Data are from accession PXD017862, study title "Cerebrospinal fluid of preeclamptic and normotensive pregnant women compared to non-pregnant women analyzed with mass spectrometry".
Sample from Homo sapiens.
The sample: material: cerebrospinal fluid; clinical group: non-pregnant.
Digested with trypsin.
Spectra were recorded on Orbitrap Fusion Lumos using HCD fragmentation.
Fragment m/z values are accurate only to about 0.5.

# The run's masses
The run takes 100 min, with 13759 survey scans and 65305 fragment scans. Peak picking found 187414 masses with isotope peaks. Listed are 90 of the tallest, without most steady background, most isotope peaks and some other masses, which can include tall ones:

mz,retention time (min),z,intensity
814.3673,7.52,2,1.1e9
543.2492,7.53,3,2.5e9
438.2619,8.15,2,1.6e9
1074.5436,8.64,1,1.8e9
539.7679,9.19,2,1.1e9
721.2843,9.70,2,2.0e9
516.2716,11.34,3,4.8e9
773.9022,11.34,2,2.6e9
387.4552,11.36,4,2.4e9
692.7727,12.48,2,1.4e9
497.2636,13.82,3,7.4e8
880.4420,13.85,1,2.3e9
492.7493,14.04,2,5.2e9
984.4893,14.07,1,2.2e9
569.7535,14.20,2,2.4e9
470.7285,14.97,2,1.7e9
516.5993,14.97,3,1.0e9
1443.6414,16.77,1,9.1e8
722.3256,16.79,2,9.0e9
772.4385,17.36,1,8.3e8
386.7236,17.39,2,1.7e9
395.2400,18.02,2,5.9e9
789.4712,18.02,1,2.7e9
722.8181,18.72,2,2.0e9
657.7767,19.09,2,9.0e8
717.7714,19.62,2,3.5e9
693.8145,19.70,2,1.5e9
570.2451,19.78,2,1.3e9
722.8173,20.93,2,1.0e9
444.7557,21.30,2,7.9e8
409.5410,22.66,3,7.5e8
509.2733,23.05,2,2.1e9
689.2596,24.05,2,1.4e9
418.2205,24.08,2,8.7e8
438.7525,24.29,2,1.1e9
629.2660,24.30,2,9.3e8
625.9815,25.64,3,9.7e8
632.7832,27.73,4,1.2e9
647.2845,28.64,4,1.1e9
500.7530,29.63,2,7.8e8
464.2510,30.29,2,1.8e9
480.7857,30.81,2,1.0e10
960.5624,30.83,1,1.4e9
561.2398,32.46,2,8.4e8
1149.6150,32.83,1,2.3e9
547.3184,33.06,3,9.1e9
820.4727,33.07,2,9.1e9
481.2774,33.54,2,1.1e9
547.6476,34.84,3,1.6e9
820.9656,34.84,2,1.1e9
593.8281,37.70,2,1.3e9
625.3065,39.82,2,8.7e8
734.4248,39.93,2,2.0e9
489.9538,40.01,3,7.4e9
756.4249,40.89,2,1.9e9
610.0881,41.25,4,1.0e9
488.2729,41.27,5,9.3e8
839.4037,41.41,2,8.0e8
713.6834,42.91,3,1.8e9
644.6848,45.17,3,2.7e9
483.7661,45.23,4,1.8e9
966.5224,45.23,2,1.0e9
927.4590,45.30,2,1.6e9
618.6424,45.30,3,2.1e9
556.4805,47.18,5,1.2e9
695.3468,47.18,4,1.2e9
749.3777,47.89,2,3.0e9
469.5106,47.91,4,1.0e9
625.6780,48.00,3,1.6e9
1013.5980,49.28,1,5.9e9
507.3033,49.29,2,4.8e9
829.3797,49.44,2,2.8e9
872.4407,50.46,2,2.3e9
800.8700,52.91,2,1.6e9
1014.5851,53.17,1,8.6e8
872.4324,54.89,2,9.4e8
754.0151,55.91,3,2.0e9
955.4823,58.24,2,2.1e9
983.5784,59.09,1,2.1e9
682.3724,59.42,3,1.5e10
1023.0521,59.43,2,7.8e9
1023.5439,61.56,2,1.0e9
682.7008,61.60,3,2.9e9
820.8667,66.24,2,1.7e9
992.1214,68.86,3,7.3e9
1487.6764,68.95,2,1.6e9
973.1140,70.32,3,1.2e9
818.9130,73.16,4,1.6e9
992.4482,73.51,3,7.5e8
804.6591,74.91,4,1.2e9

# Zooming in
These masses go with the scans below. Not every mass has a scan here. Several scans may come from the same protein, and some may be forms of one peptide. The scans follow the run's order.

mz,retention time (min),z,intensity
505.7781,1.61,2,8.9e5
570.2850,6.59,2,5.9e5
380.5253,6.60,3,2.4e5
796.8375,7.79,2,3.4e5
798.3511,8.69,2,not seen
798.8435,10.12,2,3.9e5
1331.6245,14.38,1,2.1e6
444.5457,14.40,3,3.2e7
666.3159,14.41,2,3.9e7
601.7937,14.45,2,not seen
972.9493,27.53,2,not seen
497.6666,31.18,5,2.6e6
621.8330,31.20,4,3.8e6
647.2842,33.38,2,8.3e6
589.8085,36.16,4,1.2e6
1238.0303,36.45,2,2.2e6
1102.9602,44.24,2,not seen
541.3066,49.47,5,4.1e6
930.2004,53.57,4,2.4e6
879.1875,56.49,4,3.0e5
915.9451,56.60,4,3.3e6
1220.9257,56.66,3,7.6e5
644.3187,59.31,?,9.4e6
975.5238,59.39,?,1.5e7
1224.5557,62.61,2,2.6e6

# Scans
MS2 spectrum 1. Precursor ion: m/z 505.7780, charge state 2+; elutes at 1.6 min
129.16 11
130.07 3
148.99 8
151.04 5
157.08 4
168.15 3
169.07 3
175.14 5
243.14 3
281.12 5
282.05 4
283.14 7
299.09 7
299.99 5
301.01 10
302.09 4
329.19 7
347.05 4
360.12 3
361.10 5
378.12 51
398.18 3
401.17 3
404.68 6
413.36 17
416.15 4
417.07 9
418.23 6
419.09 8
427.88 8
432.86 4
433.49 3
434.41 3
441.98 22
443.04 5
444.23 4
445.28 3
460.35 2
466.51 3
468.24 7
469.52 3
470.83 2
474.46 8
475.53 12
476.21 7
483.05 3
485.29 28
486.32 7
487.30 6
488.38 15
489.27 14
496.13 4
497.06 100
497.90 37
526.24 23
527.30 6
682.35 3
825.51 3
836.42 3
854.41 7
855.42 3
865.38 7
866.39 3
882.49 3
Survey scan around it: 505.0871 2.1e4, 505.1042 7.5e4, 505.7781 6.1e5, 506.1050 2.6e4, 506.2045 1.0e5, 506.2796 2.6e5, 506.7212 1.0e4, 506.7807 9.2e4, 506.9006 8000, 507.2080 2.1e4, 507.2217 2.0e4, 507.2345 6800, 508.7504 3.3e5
Best hit: KGPAGDRGPR (99%)
Identified fragments: 157.08 (y1-18), 168.15 (b2-18), 175.14 (y1), 283.14 (b3), 301.01 (y5^2), 329.19 (y3), 413.36 (y8^2), 441.98 (y9^2), 468.24 (y4-17), 485.29 (y4), 486.32 (y4+i), 497.06 (p-18^2), 526.24 (b6), 527.30 (b6+i), 682.35 (b7), 825.51 (y8), 836.42 (b9), 865.38 (y9-17), 866.39 (y9-17+i), 882.49 (y9)

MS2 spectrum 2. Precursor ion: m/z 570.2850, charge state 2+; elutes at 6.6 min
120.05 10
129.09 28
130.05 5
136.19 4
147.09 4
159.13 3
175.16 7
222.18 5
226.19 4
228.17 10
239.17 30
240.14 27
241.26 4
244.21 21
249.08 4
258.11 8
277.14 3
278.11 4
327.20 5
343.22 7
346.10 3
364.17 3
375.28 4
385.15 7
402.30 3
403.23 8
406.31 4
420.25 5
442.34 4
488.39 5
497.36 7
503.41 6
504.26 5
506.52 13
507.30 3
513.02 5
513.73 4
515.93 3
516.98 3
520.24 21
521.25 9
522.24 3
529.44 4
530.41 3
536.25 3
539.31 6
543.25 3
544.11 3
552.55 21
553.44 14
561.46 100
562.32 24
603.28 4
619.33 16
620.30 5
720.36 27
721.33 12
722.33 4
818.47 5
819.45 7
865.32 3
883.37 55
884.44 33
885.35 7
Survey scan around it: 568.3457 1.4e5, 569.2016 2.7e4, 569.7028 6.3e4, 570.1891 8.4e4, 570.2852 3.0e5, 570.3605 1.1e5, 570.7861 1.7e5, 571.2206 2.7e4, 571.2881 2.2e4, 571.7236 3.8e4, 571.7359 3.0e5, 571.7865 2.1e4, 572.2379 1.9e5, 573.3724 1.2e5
Best hit: QKYTVNQCR (99%)
Identified fragments: 136.19 (Imm-Y), 175.16 (y1), 239.17 (b2-18), 278.11 (y2), 402.30 (b3-18), 403.23 (b3-17), 406.31 (y3), 420.25 (b3), 506.52 (y8^2), 520.24 (y4), 561.46 (p-18^2), 603.28 (b5-17), 619.33 (y5), 720.36 (y6), 721.33 (y6+i), 865.32 (y7-18), 883.37 (y7), 884.44 (y7+i)

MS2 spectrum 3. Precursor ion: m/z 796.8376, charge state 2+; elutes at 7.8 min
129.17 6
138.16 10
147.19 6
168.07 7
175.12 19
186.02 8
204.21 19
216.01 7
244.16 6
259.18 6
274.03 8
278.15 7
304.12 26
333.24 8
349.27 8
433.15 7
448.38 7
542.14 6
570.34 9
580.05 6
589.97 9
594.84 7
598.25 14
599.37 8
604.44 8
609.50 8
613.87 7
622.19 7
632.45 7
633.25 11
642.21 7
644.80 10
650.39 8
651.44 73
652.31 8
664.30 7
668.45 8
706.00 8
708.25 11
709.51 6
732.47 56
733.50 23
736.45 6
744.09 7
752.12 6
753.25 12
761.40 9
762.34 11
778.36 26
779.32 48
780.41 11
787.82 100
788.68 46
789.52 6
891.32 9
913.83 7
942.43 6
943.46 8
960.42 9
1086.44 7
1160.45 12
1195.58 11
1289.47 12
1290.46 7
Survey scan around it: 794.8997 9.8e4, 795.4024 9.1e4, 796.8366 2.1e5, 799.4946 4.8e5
Best hit: ESAREEEEAEQ[+0.9840]ER (99%)
Identified fragments: 175.12 (y1), 304.12 (y2), 433.15 (y3), 633.25 (y5), 732.47 (y12^2), 762.34 (y6), 787.82 (p-18^2), 891.32 (y7), 942.43 (b8-18), 943.46 (b8-17), 960.42 (b8), 1160.45 (b10), 1289.47 (b11), 1290.46 (b11+i)

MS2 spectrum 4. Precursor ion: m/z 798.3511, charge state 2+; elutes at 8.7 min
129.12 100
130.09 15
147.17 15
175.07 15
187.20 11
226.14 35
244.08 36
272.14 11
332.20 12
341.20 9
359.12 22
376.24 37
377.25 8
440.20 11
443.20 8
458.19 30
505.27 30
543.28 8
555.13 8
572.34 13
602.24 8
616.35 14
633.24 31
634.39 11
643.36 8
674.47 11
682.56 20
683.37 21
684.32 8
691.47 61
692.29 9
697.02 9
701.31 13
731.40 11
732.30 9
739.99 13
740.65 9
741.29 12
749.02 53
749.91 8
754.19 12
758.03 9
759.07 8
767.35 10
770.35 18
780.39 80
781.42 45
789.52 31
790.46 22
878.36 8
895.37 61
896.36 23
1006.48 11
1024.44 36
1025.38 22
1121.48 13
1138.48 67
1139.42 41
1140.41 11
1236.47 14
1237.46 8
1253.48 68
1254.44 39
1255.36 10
Best hit: VDKDNEDFQESNR (99%)
Identified fragments: 175.07 (y1), 187.20 (a2), 272.14 (y2-17), 359.12 (y3-17), 376.24 (y3), 377.25 (y3+i), 440.20 (b4-18), 458.19 (b4), 505.27 (y4), 572.34 (b5), 616.35 (y5-17), 633.24 (y5), 634.39 (y5+i), 683.37 (b6-18), 691.47 (y11^2), 701.31 (b6), 739.99 (y12-18^2), 749.02 (y12^2), 780.39 (y6), 781.42 (y6+i), 789.52 (p-18^2), 878.36 (y7-17), 895.37 (y7), 896.36 (y7+i), 1024.44 (y8), 1025.38 (y8+i), 1121.48 (y9-17), 1138.48 (y9), 1139.42 (y9+i), 1236.47 (y10-17), 1237.46 (y10-17+i), 1253.48 (y10), 1254.44 (y10+i)

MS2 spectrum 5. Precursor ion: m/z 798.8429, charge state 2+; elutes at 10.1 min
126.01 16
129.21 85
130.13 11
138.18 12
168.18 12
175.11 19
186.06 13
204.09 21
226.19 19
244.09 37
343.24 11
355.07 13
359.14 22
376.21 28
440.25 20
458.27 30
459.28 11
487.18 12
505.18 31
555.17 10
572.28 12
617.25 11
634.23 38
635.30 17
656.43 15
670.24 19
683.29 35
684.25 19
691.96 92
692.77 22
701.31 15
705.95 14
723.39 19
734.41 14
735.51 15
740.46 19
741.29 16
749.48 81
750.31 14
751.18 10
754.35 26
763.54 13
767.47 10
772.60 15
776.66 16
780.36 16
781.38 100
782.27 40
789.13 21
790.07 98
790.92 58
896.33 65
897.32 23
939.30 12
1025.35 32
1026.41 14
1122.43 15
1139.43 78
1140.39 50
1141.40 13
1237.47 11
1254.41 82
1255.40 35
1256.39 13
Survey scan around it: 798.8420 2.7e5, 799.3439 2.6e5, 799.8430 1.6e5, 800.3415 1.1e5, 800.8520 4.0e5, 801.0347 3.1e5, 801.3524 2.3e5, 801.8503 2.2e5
Compared with scan 4, this peptide measures about 0.98 Da heavier. Shared peaks include scan 4's b4, b5, b6, y1, y3, y4, y11^2 and y12^2.
Best hit: VDKDNEDFQ[+0.9840]ESNR (99%)
Identified fragments: 175.11 (y1), 343.24 (b3), 359.14 (y3-17), 376.21 (y3), 440.25 (b4-18), 458.27 (b4), 459.28 (b4+i), 487.18 (y4-18), 505.18 (y4), 555.17 (b5-17), 572.28 (b5), 617.25 (y5-17), 634.23 (y5), 635.30 (y5+i), 683.29 (b6-18), 691.96 (y11^2), 701.31 (b6), 749.48 (y12^2), 781.38 (y6), 782.27 (y6+i), 790.07 (p-18^2), 896.33 (y7), 897.32 (y7+i), 1025.35 (y8), 1026.41 (y8+i), 1122.43 (y9-17), 1139.43 (y9), 1140.39 (y9+i), 1254.41 (y10), 1255.40 (y10+i)

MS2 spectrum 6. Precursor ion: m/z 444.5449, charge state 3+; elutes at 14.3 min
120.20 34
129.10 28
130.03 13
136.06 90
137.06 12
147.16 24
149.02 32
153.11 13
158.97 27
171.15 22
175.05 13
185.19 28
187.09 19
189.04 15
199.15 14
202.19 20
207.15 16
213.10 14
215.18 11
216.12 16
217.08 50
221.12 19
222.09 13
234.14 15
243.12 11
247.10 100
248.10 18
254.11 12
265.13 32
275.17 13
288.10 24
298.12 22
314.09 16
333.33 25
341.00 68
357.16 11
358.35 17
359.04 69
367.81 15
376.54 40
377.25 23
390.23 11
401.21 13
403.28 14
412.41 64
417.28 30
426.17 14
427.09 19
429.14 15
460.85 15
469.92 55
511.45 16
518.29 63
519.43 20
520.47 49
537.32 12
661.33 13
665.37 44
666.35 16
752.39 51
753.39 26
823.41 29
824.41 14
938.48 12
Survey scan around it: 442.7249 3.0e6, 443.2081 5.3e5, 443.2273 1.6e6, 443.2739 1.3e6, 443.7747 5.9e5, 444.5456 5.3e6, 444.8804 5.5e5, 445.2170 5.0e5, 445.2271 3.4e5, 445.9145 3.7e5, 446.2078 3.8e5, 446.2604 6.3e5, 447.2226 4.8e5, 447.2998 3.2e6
Best hit: EYTDASFTNRK (99%)
Identified fragments: 120.20 (Imm-F), 129.10 (y1-18), 136.06 (Imm-Y), 147.16 (y1), 265.13 (a2), 275.17 (b2-18 or y7^3), 333.33 (y5^2), 376.54 (y6^2), 412.41 (y7^2), 417.28 (y3), 469.92 (y8^2), 518.29 (y4), 519.43 (y4+i), 520.47 (y9^2), 665.37 (y5), 666.35 (y5+i), 752.39 (y6), 753.39 (y6+i), 823.41 (y7), 824.41 (y7+i), 938.48 (y8)

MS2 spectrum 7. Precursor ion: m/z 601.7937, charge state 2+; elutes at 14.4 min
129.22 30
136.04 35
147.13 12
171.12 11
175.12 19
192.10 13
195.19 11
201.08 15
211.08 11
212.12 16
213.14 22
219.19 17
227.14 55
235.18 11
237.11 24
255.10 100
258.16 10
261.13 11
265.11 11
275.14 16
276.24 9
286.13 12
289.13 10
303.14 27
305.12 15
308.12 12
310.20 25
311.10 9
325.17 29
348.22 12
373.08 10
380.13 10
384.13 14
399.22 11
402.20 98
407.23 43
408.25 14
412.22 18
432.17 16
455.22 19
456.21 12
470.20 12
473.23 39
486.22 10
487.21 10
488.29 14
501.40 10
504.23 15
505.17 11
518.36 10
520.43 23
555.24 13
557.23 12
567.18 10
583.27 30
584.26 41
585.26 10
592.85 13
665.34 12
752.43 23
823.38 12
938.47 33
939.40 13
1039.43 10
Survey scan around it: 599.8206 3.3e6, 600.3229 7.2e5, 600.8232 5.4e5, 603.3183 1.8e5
Compared with scan 6, the neutral mass is about 129.04 Da lighter. Shared peaks include scan 6's y1, y4, y5, y6, y7, y7^2 and y8.
Best hit: YTDASFTNRK (99%)
Identified fragments: 147.13 (y1), 237.11 (a2), 265.11 (b2), 303.14 (y2), 380.13 (b3), 399.22 (y3-18), 412.22 (y7^2), 518.36 (y4), 592.85 (p-18^2), 665.34 (y5), 752.43 (y6), 823.38 (y7), 938.47 (y8), 939.40 (y8+i), 1039.43 (y9 or b9-17)

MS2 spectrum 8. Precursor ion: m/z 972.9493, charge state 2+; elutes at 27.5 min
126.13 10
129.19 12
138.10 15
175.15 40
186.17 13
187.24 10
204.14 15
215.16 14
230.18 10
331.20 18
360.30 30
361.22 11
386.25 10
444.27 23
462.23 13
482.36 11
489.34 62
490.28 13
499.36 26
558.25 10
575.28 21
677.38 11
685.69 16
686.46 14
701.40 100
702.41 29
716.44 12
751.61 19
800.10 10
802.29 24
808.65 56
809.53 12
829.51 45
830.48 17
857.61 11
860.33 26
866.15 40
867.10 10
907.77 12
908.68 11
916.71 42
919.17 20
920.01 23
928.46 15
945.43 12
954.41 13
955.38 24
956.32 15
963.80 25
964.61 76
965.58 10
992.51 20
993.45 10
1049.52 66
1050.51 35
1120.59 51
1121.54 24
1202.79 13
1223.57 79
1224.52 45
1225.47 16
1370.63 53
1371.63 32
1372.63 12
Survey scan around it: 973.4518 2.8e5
Best hit: ITDNMFCAGYKPDEGKR (99%)
Identified fragments: 175.15 (y1), 215.16 (b2), 360.30 (y3), 444.27 (b4), 489.34 (y4), 490.28 (y4+i), 558.25 (b5-17), 575.28 (b5), 701.40 (y6), 702.41 (y6+i), 751.61 (y13^2), 808.65 (y14^2), 829.51 (y7), 830.48 (y7+i), 866.15 (y15^2), 916.71 (y16^2), 963.80 (p-18^2), 992.51 (y8), 993.45 (y8+i), 1049.52 (y9), 1050.51 (y9+i), 1120.59 (y10), 1121.54 (y10+i), 1223.57 (y11), 1224.52 (y11+i), 1370.63 (y12), 1371.63 (y12+i)

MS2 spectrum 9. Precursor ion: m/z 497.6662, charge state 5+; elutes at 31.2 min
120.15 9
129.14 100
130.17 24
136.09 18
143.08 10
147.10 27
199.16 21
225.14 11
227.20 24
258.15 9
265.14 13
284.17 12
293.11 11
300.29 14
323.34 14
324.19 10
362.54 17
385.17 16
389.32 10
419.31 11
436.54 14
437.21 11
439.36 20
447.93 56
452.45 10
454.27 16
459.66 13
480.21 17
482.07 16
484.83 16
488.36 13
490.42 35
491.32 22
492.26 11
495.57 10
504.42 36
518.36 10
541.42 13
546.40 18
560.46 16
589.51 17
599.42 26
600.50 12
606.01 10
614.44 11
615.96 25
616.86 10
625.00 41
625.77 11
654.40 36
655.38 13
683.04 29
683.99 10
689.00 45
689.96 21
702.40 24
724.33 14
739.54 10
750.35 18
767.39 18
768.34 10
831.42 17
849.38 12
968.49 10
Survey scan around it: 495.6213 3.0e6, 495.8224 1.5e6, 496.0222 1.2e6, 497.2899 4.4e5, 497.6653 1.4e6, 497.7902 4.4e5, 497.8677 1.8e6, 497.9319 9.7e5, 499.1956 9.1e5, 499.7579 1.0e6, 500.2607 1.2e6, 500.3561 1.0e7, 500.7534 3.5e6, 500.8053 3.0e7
Best hit: KAEEEHLGILGPQ[+0.9840]LHADVGDKVK (98%)
Identified fragments: 129.14 (y1-18), 147.10 (y1), 323.34 (y6^2), 419.31 (b7^2), 447.93 (b8^2), 504.42 (b9^2), 541.42 (y10^2), 546.40 (y5), 589.51 (b11^2), 606.01 (y11^2), 654.40 (y12^2), 683.04 (y13^2), 702.40 (b13^2), 724.33 (b6), 739.54 (y14^2), 831.42 (y8), 968.49 (y9)

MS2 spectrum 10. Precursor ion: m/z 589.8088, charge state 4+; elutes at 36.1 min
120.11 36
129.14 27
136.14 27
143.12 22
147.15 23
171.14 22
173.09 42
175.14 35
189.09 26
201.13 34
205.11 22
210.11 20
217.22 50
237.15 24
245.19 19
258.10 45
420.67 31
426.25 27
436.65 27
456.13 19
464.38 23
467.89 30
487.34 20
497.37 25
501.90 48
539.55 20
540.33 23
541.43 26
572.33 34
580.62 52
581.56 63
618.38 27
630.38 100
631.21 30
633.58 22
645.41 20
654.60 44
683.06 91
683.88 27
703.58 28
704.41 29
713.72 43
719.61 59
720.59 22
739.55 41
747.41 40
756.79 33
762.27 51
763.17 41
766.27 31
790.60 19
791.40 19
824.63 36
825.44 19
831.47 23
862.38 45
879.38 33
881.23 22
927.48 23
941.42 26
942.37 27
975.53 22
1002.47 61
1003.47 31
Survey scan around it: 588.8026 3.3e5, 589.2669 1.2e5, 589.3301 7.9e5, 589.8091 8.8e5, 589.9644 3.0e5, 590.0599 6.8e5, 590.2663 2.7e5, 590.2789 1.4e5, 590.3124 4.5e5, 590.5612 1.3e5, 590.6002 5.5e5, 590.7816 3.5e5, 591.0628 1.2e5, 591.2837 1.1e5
Compared with scan 9, this peptide measures about 128.09 Da lighter. Recurring here: scan 9's y1, y8, y10^2, y12^2, y13^2 and y14^2.
Best hit: AEEEHLGILGPQ[+0.9840]LHADVGDKVK (95%)
Identified fragments: 129.14 (y1-18), 147.15 (y1), 173.09 (a2), 201.13 (b2), 245.19 (y4^2), 436.65 (y12^3), 541.43 (y10^2), 633.58 (y18^3), 645.41 (y6), 654.60 (y12^2), 683.06 (y13^2), 719.61 (y20^3), 739.55 (y14^2), 766.27 (b7), 824.63 (y16^2), 831.47 (y8), 879.38 (b8), 881.23 (y17^2)

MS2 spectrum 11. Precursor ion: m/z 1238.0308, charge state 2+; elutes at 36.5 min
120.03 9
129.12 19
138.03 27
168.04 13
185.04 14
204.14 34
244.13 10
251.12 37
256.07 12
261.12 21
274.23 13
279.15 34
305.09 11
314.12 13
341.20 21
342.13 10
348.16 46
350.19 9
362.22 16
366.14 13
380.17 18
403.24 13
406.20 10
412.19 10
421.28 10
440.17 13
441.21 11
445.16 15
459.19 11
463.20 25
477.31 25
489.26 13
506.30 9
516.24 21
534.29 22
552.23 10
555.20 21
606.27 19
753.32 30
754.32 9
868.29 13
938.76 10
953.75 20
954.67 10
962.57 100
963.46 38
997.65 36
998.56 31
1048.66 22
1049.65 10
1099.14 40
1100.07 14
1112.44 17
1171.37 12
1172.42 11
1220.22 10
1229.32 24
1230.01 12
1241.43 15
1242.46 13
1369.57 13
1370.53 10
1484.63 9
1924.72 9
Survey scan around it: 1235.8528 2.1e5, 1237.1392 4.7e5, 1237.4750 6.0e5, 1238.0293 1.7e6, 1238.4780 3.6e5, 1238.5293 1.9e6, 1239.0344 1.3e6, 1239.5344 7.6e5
Best hit: MFTTAPDQVDKEDEDFQ[+0.9840]ESNK (99%)
Identified fragments: 120.03 (Imm-F), 129.12 (y1-18), 244.13 (y2-17), 251.12 (a2), 261.12 (y2 or b2-18), 279.15 (b2), 348.16 (y3), 362.22 (b3-18), 380.17 (b3), 459.19 (y4-18), 463.20 (b4-18), 477.31 (y4), 534.29 (b5-18), 552.23 (b5), 606.27 (y5), 753.32 (y6), 754.32 (y6+i), 868.29 (y7), 962.57 (y16^2), 997.65 (y17^2 or y8), 1048.66 (y18^2), 1099.14 (y19^2), 1112.44 (y9), 1229.32 (p-18^2), 1230.01 (p-17^2), 1241.43 (y10), 1242.46 (y10+i), 1369.57 (y11), 1370.53 (y11+i), 1484.63 (y12)

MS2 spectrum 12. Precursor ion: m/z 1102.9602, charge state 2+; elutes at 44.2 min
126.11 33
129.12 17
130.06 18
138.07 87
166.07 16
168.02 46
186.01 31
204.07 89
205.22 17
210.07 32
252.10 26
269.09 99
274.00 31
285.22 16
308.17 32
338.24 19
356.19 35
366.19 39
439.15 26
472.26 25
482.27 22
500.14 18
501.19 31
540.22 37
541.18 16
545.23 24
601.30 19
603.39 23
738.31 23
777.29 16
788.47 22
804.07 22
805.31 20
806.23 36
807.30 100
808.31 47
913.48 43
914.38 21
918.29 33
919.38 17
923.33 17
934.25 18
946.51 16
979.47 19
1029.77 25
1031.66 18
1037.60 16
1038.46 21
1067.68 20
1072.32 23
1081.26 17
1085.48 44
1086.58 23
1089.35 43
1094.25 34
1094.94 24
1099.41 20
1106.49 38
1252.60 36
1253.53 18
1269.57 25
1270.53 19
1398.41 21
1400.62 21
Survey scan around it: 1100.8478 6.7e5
Best hit: not identified

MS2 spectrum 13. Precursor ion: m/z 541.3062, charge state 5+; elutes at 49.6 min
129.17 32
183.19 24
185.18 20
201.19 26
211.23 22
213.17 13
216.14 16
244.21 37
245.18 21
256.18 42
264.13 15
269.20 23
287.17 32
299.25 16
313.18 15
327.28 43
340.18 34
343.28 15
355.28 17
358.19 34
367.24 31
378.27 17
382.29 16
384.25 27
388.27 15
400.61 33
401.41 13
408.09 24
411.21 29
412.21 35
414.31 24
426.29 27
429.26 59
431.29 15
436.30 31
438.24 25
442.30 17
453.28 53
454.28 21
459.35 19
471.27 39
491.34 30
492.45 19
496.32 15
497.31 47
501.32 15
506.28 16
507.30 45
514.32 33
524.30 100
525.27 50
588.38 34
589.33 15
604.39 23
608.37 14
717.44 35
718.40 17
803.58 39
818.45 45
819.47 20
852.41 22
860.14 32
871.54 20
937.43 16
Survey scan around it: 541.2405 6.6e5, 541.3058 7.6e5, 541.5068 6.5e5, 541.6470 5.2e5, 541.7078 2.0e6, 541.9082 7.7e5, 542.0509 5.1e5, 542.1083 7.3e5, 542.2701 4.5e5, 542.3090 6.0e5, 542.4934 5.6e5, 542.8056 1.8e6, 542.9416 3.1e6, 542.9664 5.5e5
Best hit: IYHSHIDAPKDIASGLIGPLIICKK (99%)
Identified fragments: 129.17 (y1-18), 378.27 (y3), 414.31 (b3), 436.30 (y8^2), 491.34 (y4), 501.32 (b4), 514.32 (y15^3), 604.39 (y5), 717.44 (y6), 718.40 (y6+i), 803.58 (b15^2), 860.14 (b16^2), 871.54 (y8), 937.43 (b8)

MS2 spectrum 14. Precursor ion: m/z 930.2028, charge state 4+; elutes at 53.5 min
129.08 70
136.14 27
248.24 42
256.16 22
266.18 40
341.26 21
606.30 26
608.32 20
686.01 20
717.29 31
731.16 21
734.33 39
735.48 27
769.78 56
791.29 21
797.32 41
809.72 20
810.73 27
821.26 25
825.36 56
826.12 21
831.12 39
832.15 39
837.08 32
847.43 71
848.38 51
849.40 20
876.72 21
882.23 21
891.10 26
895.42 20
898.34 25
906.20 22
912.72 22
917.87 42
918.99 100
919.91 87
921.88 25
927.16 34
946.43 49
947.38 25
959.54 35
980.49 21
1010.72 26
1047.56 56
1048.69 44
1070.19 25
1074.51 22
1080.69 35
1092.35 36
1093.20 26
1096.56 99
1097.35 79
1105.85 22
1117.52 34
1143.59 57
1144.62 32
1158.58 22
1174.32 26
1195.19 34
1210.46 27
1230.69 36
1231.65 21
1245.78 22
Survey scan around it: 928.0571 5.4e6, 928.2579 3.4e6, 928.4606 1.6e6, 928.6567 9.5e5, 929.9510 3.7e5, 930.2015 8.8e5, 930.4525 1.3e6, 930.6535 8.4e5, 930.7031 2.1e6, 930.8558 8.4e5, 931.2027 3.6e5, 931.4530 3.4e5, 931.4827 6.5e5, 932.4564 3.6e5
Best hit: TPGIWLLHC[+57.0215]HVTDHIHAGMETTYTVLQNEDTK (99%)
Identified fragments: 129.08 (y1-18), 136.14 (Imm-Y), 248.24 (y2), 256.16 (b3), 341.26 (a4), 606.30 (y5), 608.32 (b10^2), 734.33 (y6), 769.78 (b20^3), 837.08 (b22^3 or y14^2), 847.43 (y7), 891.10 (b15^2 or b23^3), 946.43 (y8), 947.38 (y8+i), 959.54 (b16^2), 1047.56 (y9), 1048.69 (y9+i), 1117.52 (y28^3), 1195.19 (b21-18^2), 1245.78 (b22-18^2)

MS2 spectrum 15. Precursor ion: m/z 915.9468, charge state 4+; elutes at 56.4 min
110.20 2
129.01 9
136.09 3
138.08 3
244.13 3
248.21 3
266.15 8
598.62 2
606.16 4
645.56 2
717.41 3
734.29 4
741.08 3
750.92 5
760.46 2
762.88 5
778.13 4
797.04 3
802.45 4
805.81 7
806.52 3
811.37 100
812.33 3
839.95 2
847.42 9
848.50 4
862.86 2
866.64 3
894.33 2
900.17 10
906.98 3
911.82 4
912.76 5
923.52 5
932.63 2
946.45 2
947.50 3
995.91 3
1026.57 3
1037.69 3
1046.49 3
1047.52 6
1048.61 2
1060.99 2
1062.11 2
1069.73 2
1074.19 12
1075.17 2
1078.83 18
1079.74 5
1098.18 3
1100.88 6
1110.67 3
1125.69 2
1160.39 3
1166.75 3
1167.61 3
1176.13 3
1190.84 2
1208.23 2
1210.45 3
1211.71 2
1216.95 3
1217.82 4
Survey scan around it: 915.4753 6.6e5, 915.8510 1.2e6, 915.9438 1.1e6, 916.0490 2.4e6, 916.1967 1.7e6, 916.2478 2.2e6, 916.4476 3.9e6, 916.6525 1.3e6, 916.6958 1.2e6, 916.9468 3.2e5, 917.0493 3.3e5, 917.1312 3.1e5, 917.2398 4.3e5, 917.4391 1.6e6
Compared with scan 14, this peptide measures about 57.02 Da lighter. Recurring here: scan 14's y2, y5, y6, y7, y8 and y9.
Best hit: TPGIWLLHCHVTDHIHAGMETTYTVLQNEDTK (90%)
Identified fragments: 110.20 (Imm-H), 129.01 (y1-18), 136.09 (Imm-Y), 248.21 (y2), 606.16 (y5), 734.29 (y6), 847.42 (y7), 848.50 (y7+i), 946.45 (y8), 1047.52 (y9), 1048.61 (y9+i), 1210.45 (y10)

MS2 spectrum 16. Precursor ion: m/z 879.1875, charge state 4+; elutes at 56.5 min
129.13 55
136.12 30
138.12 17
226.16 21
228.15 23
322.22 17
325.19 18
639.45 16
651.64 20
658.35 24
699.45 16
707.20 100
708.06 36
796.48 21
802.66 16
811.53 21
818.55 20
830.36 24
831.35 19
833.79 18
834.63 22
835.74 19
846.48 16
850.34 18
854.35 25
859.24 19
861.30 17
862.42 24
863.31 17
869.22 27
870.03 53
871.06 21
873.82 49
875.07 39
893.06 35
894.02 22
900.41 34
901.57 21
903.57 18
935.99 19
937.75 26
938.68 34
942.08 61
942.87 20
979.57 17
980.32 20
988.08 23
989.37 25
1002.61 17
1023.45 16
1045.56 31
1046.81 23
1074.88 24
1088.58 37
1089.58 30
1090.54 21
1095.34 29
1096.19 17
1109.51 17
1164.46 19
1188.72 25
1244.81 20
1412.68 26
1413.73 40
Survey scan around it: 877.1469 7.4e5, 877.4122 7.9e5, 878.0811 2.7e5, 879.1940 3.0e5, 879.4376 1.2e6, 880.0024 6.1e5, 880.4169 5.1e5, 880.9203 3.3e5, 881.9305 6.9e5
Best hit: VKWYLFGMGNEVDVHAAFFHGQALTN[+0.9840]KNYR (40%); or VKWYLFGMGNEVDVHAAFFHGQALTNKN[+0.9840]YR (20%); or VKWYLFGMGNEVDVHAAFFHGQ[+0.9840]ALTNKNYR (15%)
Too few site-determining ions to place the modification firmly.
Identified fragments, assuming the first: 136.12 (Imm-Y), 228.15 (b2), 796.48 (y6), 834.63 (y14^2), 870.03 (y15^2), 875.07 (p-18^4), 893.06 (y24^3), 938.68 (y16^2), 942.08 (y25^3), 980.32 (y8), 988.08 (y17^2), 1045.56 (y18^2), 1095.34 (y19^2), 1412.68 (y25^2)

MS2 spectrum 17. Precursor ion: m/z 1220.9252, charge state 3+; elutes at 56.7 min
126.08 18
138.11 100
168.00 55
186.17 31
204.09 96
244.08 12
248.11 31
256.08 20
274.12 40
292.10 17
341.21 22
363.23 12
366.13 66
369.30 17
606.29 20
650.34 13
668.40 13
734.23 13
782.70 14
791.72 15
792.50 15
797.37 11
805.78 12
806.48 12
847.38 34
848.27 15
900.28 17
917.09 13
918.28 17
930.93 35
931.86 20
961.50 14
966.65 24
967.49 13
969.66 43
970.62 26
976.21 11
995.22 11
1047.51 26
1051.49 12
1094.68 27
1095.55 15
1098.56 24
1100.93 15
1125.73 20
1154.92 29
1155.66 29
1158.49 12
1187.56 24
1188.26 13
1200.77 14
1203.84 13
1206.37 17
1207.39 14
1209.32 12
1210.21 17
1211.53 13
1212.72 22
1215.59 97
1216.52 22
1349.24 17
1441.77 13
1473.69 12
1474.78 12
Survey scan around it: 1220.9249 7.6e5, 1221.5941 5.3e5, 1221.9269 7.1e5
The same neutral mass as scan 15, at another charge and at about the same time. Recurring here: that scan's y2, y5, y6, y7 and y9.
Best hit: TPGIWLLHCHVTDHIHAGMETTYTVLQNEDTK (99%)
Identified fragments: 248.11 (y2), 256.08 (b3), 341.21 (a4), 363.23 (y3), 369.30 (b4), 606.29 (y5), 650.34 (b6-18), 668.40 (b6), 734.23 (y6), 805.78 (b14^2), 847.38 (y7), 848.27 (y7+i), 930.93 (b16^2), 966.65 (b17^2), 969.66 (y17^2), 995.22 (b18^2), 1047.51 (y9), 1094.68 (y19^2), 1154.92 (y30^3), 1158.49 (b10), 1187.56 (y31^3), 1349.24 (b24-18^2), 1473.69 (b13), 1474.78 (b13+i)

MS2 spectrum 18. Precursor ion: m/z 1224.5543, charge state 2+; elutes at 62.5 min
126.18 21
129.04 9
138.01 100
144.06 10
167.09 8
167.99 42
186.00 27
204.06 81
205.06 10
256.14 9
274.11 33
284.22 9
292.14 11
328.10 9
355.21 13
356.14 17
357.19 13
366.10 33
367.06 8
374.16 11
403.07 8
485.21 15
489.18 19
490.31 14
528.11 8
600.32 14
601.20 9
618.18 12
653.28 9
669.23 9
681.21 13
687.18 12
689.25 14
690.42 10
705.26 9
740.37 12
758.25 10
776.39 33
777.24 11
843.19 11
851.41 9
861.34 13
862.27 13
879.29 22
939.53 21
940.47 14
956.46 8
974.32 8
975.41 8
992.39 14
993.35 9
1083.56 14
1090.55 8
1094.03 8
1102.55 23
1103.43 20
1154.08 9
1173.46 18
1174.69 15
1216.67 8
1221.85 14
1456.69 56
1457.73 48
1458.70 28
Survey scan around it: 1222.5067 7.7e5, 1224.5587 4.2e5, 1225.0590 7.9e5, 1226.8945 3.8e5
Best hit: SGAGTEDSACIPWAYYSTVDQVK (99%)
Identified fragments: 129.04 (y1-18), 356.14 (b5-18), 374.16 (b5 or y3), 485.21 (b6-18), 489.18 (y4), 618.18 (b7), 687.18 (b8-18), 689.25 (y6), 705.26 (b8), 758.25 (b9-18), 776.39 (y7), 777.24 (y7+i), 861.34 (b10-18), 879.29 (b10), 939.53 (y8), 940.47 (y8+i), 974.32 (b11-18), 992.39 (b11), 993.35 (b11+i), 1102.55 (y9), 1103.43 (y9+i), 1173.46 (y10), 1456.69 (y12), 1457.73 (y12+i)

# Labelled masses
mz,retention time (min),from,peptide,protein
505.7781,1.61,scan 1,KGPAGDRGPR,COL1A2
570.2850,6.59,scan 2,QKYTVNQCR,CP
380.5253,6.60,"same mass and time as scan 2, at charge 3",QKYTVNQCR,CP
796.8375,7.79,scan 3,ESAREEEEAEQ[+0.9840]ER,VGF
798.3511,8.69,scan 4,VDKDNEDFQESNR,CP
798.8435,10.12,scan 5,VDKDNEDFQ[+0.9840]ESNR,CP
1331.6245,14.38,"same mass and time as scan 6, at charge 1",EYTDASFTNRK,CP
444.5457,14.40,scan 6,EYTDASFTNRK,CP
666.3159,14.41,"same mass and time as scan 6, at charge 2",EYTDASFTNRK,CP
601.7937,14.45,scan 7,YTDASFTNRK,CP
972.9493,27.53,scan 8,ITDNMFCAGYKPDEGKR,F2
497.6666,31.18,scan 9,KAEEEHLGILGPQ[+0.9840]LHADVGDKVK,CP
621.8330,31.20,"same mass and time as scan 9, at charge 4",KAEEEHLGILGPQ[+0.9840]LHADVGDKVK,CP
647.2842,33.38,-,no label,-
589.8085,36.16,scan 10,AEEEHLGILGPQ[+0.9840]LHADVGDKVK,CP
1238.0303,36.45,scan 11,MFTTAPDQVDKEDEDFQ[+0.9840]ESNK,CP
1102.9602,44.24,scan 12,no label,-
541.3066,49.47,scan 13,IYHSHIDAPKDIASGLIGPLIICKK,CP
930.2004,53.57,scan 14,TPGIWLLHC[+57.0215]HVTDHIHAGMETTYTVLQNEDTK,CP
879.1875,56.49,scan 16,VKWYLFGMGNEVDVHAAFFHGQALTN[+0.9840]KNYR (only a guess),"CP, if the peptide is right"
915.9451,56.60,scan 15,TPGIWLLHCHVTDHIHAGMETTYTVLQNEDTK,CP
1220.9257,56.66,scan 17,TPGIWLLHCHVTDHIHAGMETTYTVLQNEDTK,CP
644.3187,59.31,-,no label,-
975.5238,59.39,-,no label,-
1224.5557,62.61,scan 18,SGAGTEDSACIPWAYYSTVDQVK,CP

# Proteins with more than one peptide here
- Scans 2, 4, 5, 6, 7, 9, 10, 11, 13, 14, 15, 17 and 18: 10 peptides of Ceruloplasmin (CP, P00450). These scans cover residues 178-202, 246-258, 427-437, 599-619, 711-719, 799-821, 865-887 and 1032-1063 of its 1065 residues. Scan 16 may belong here too.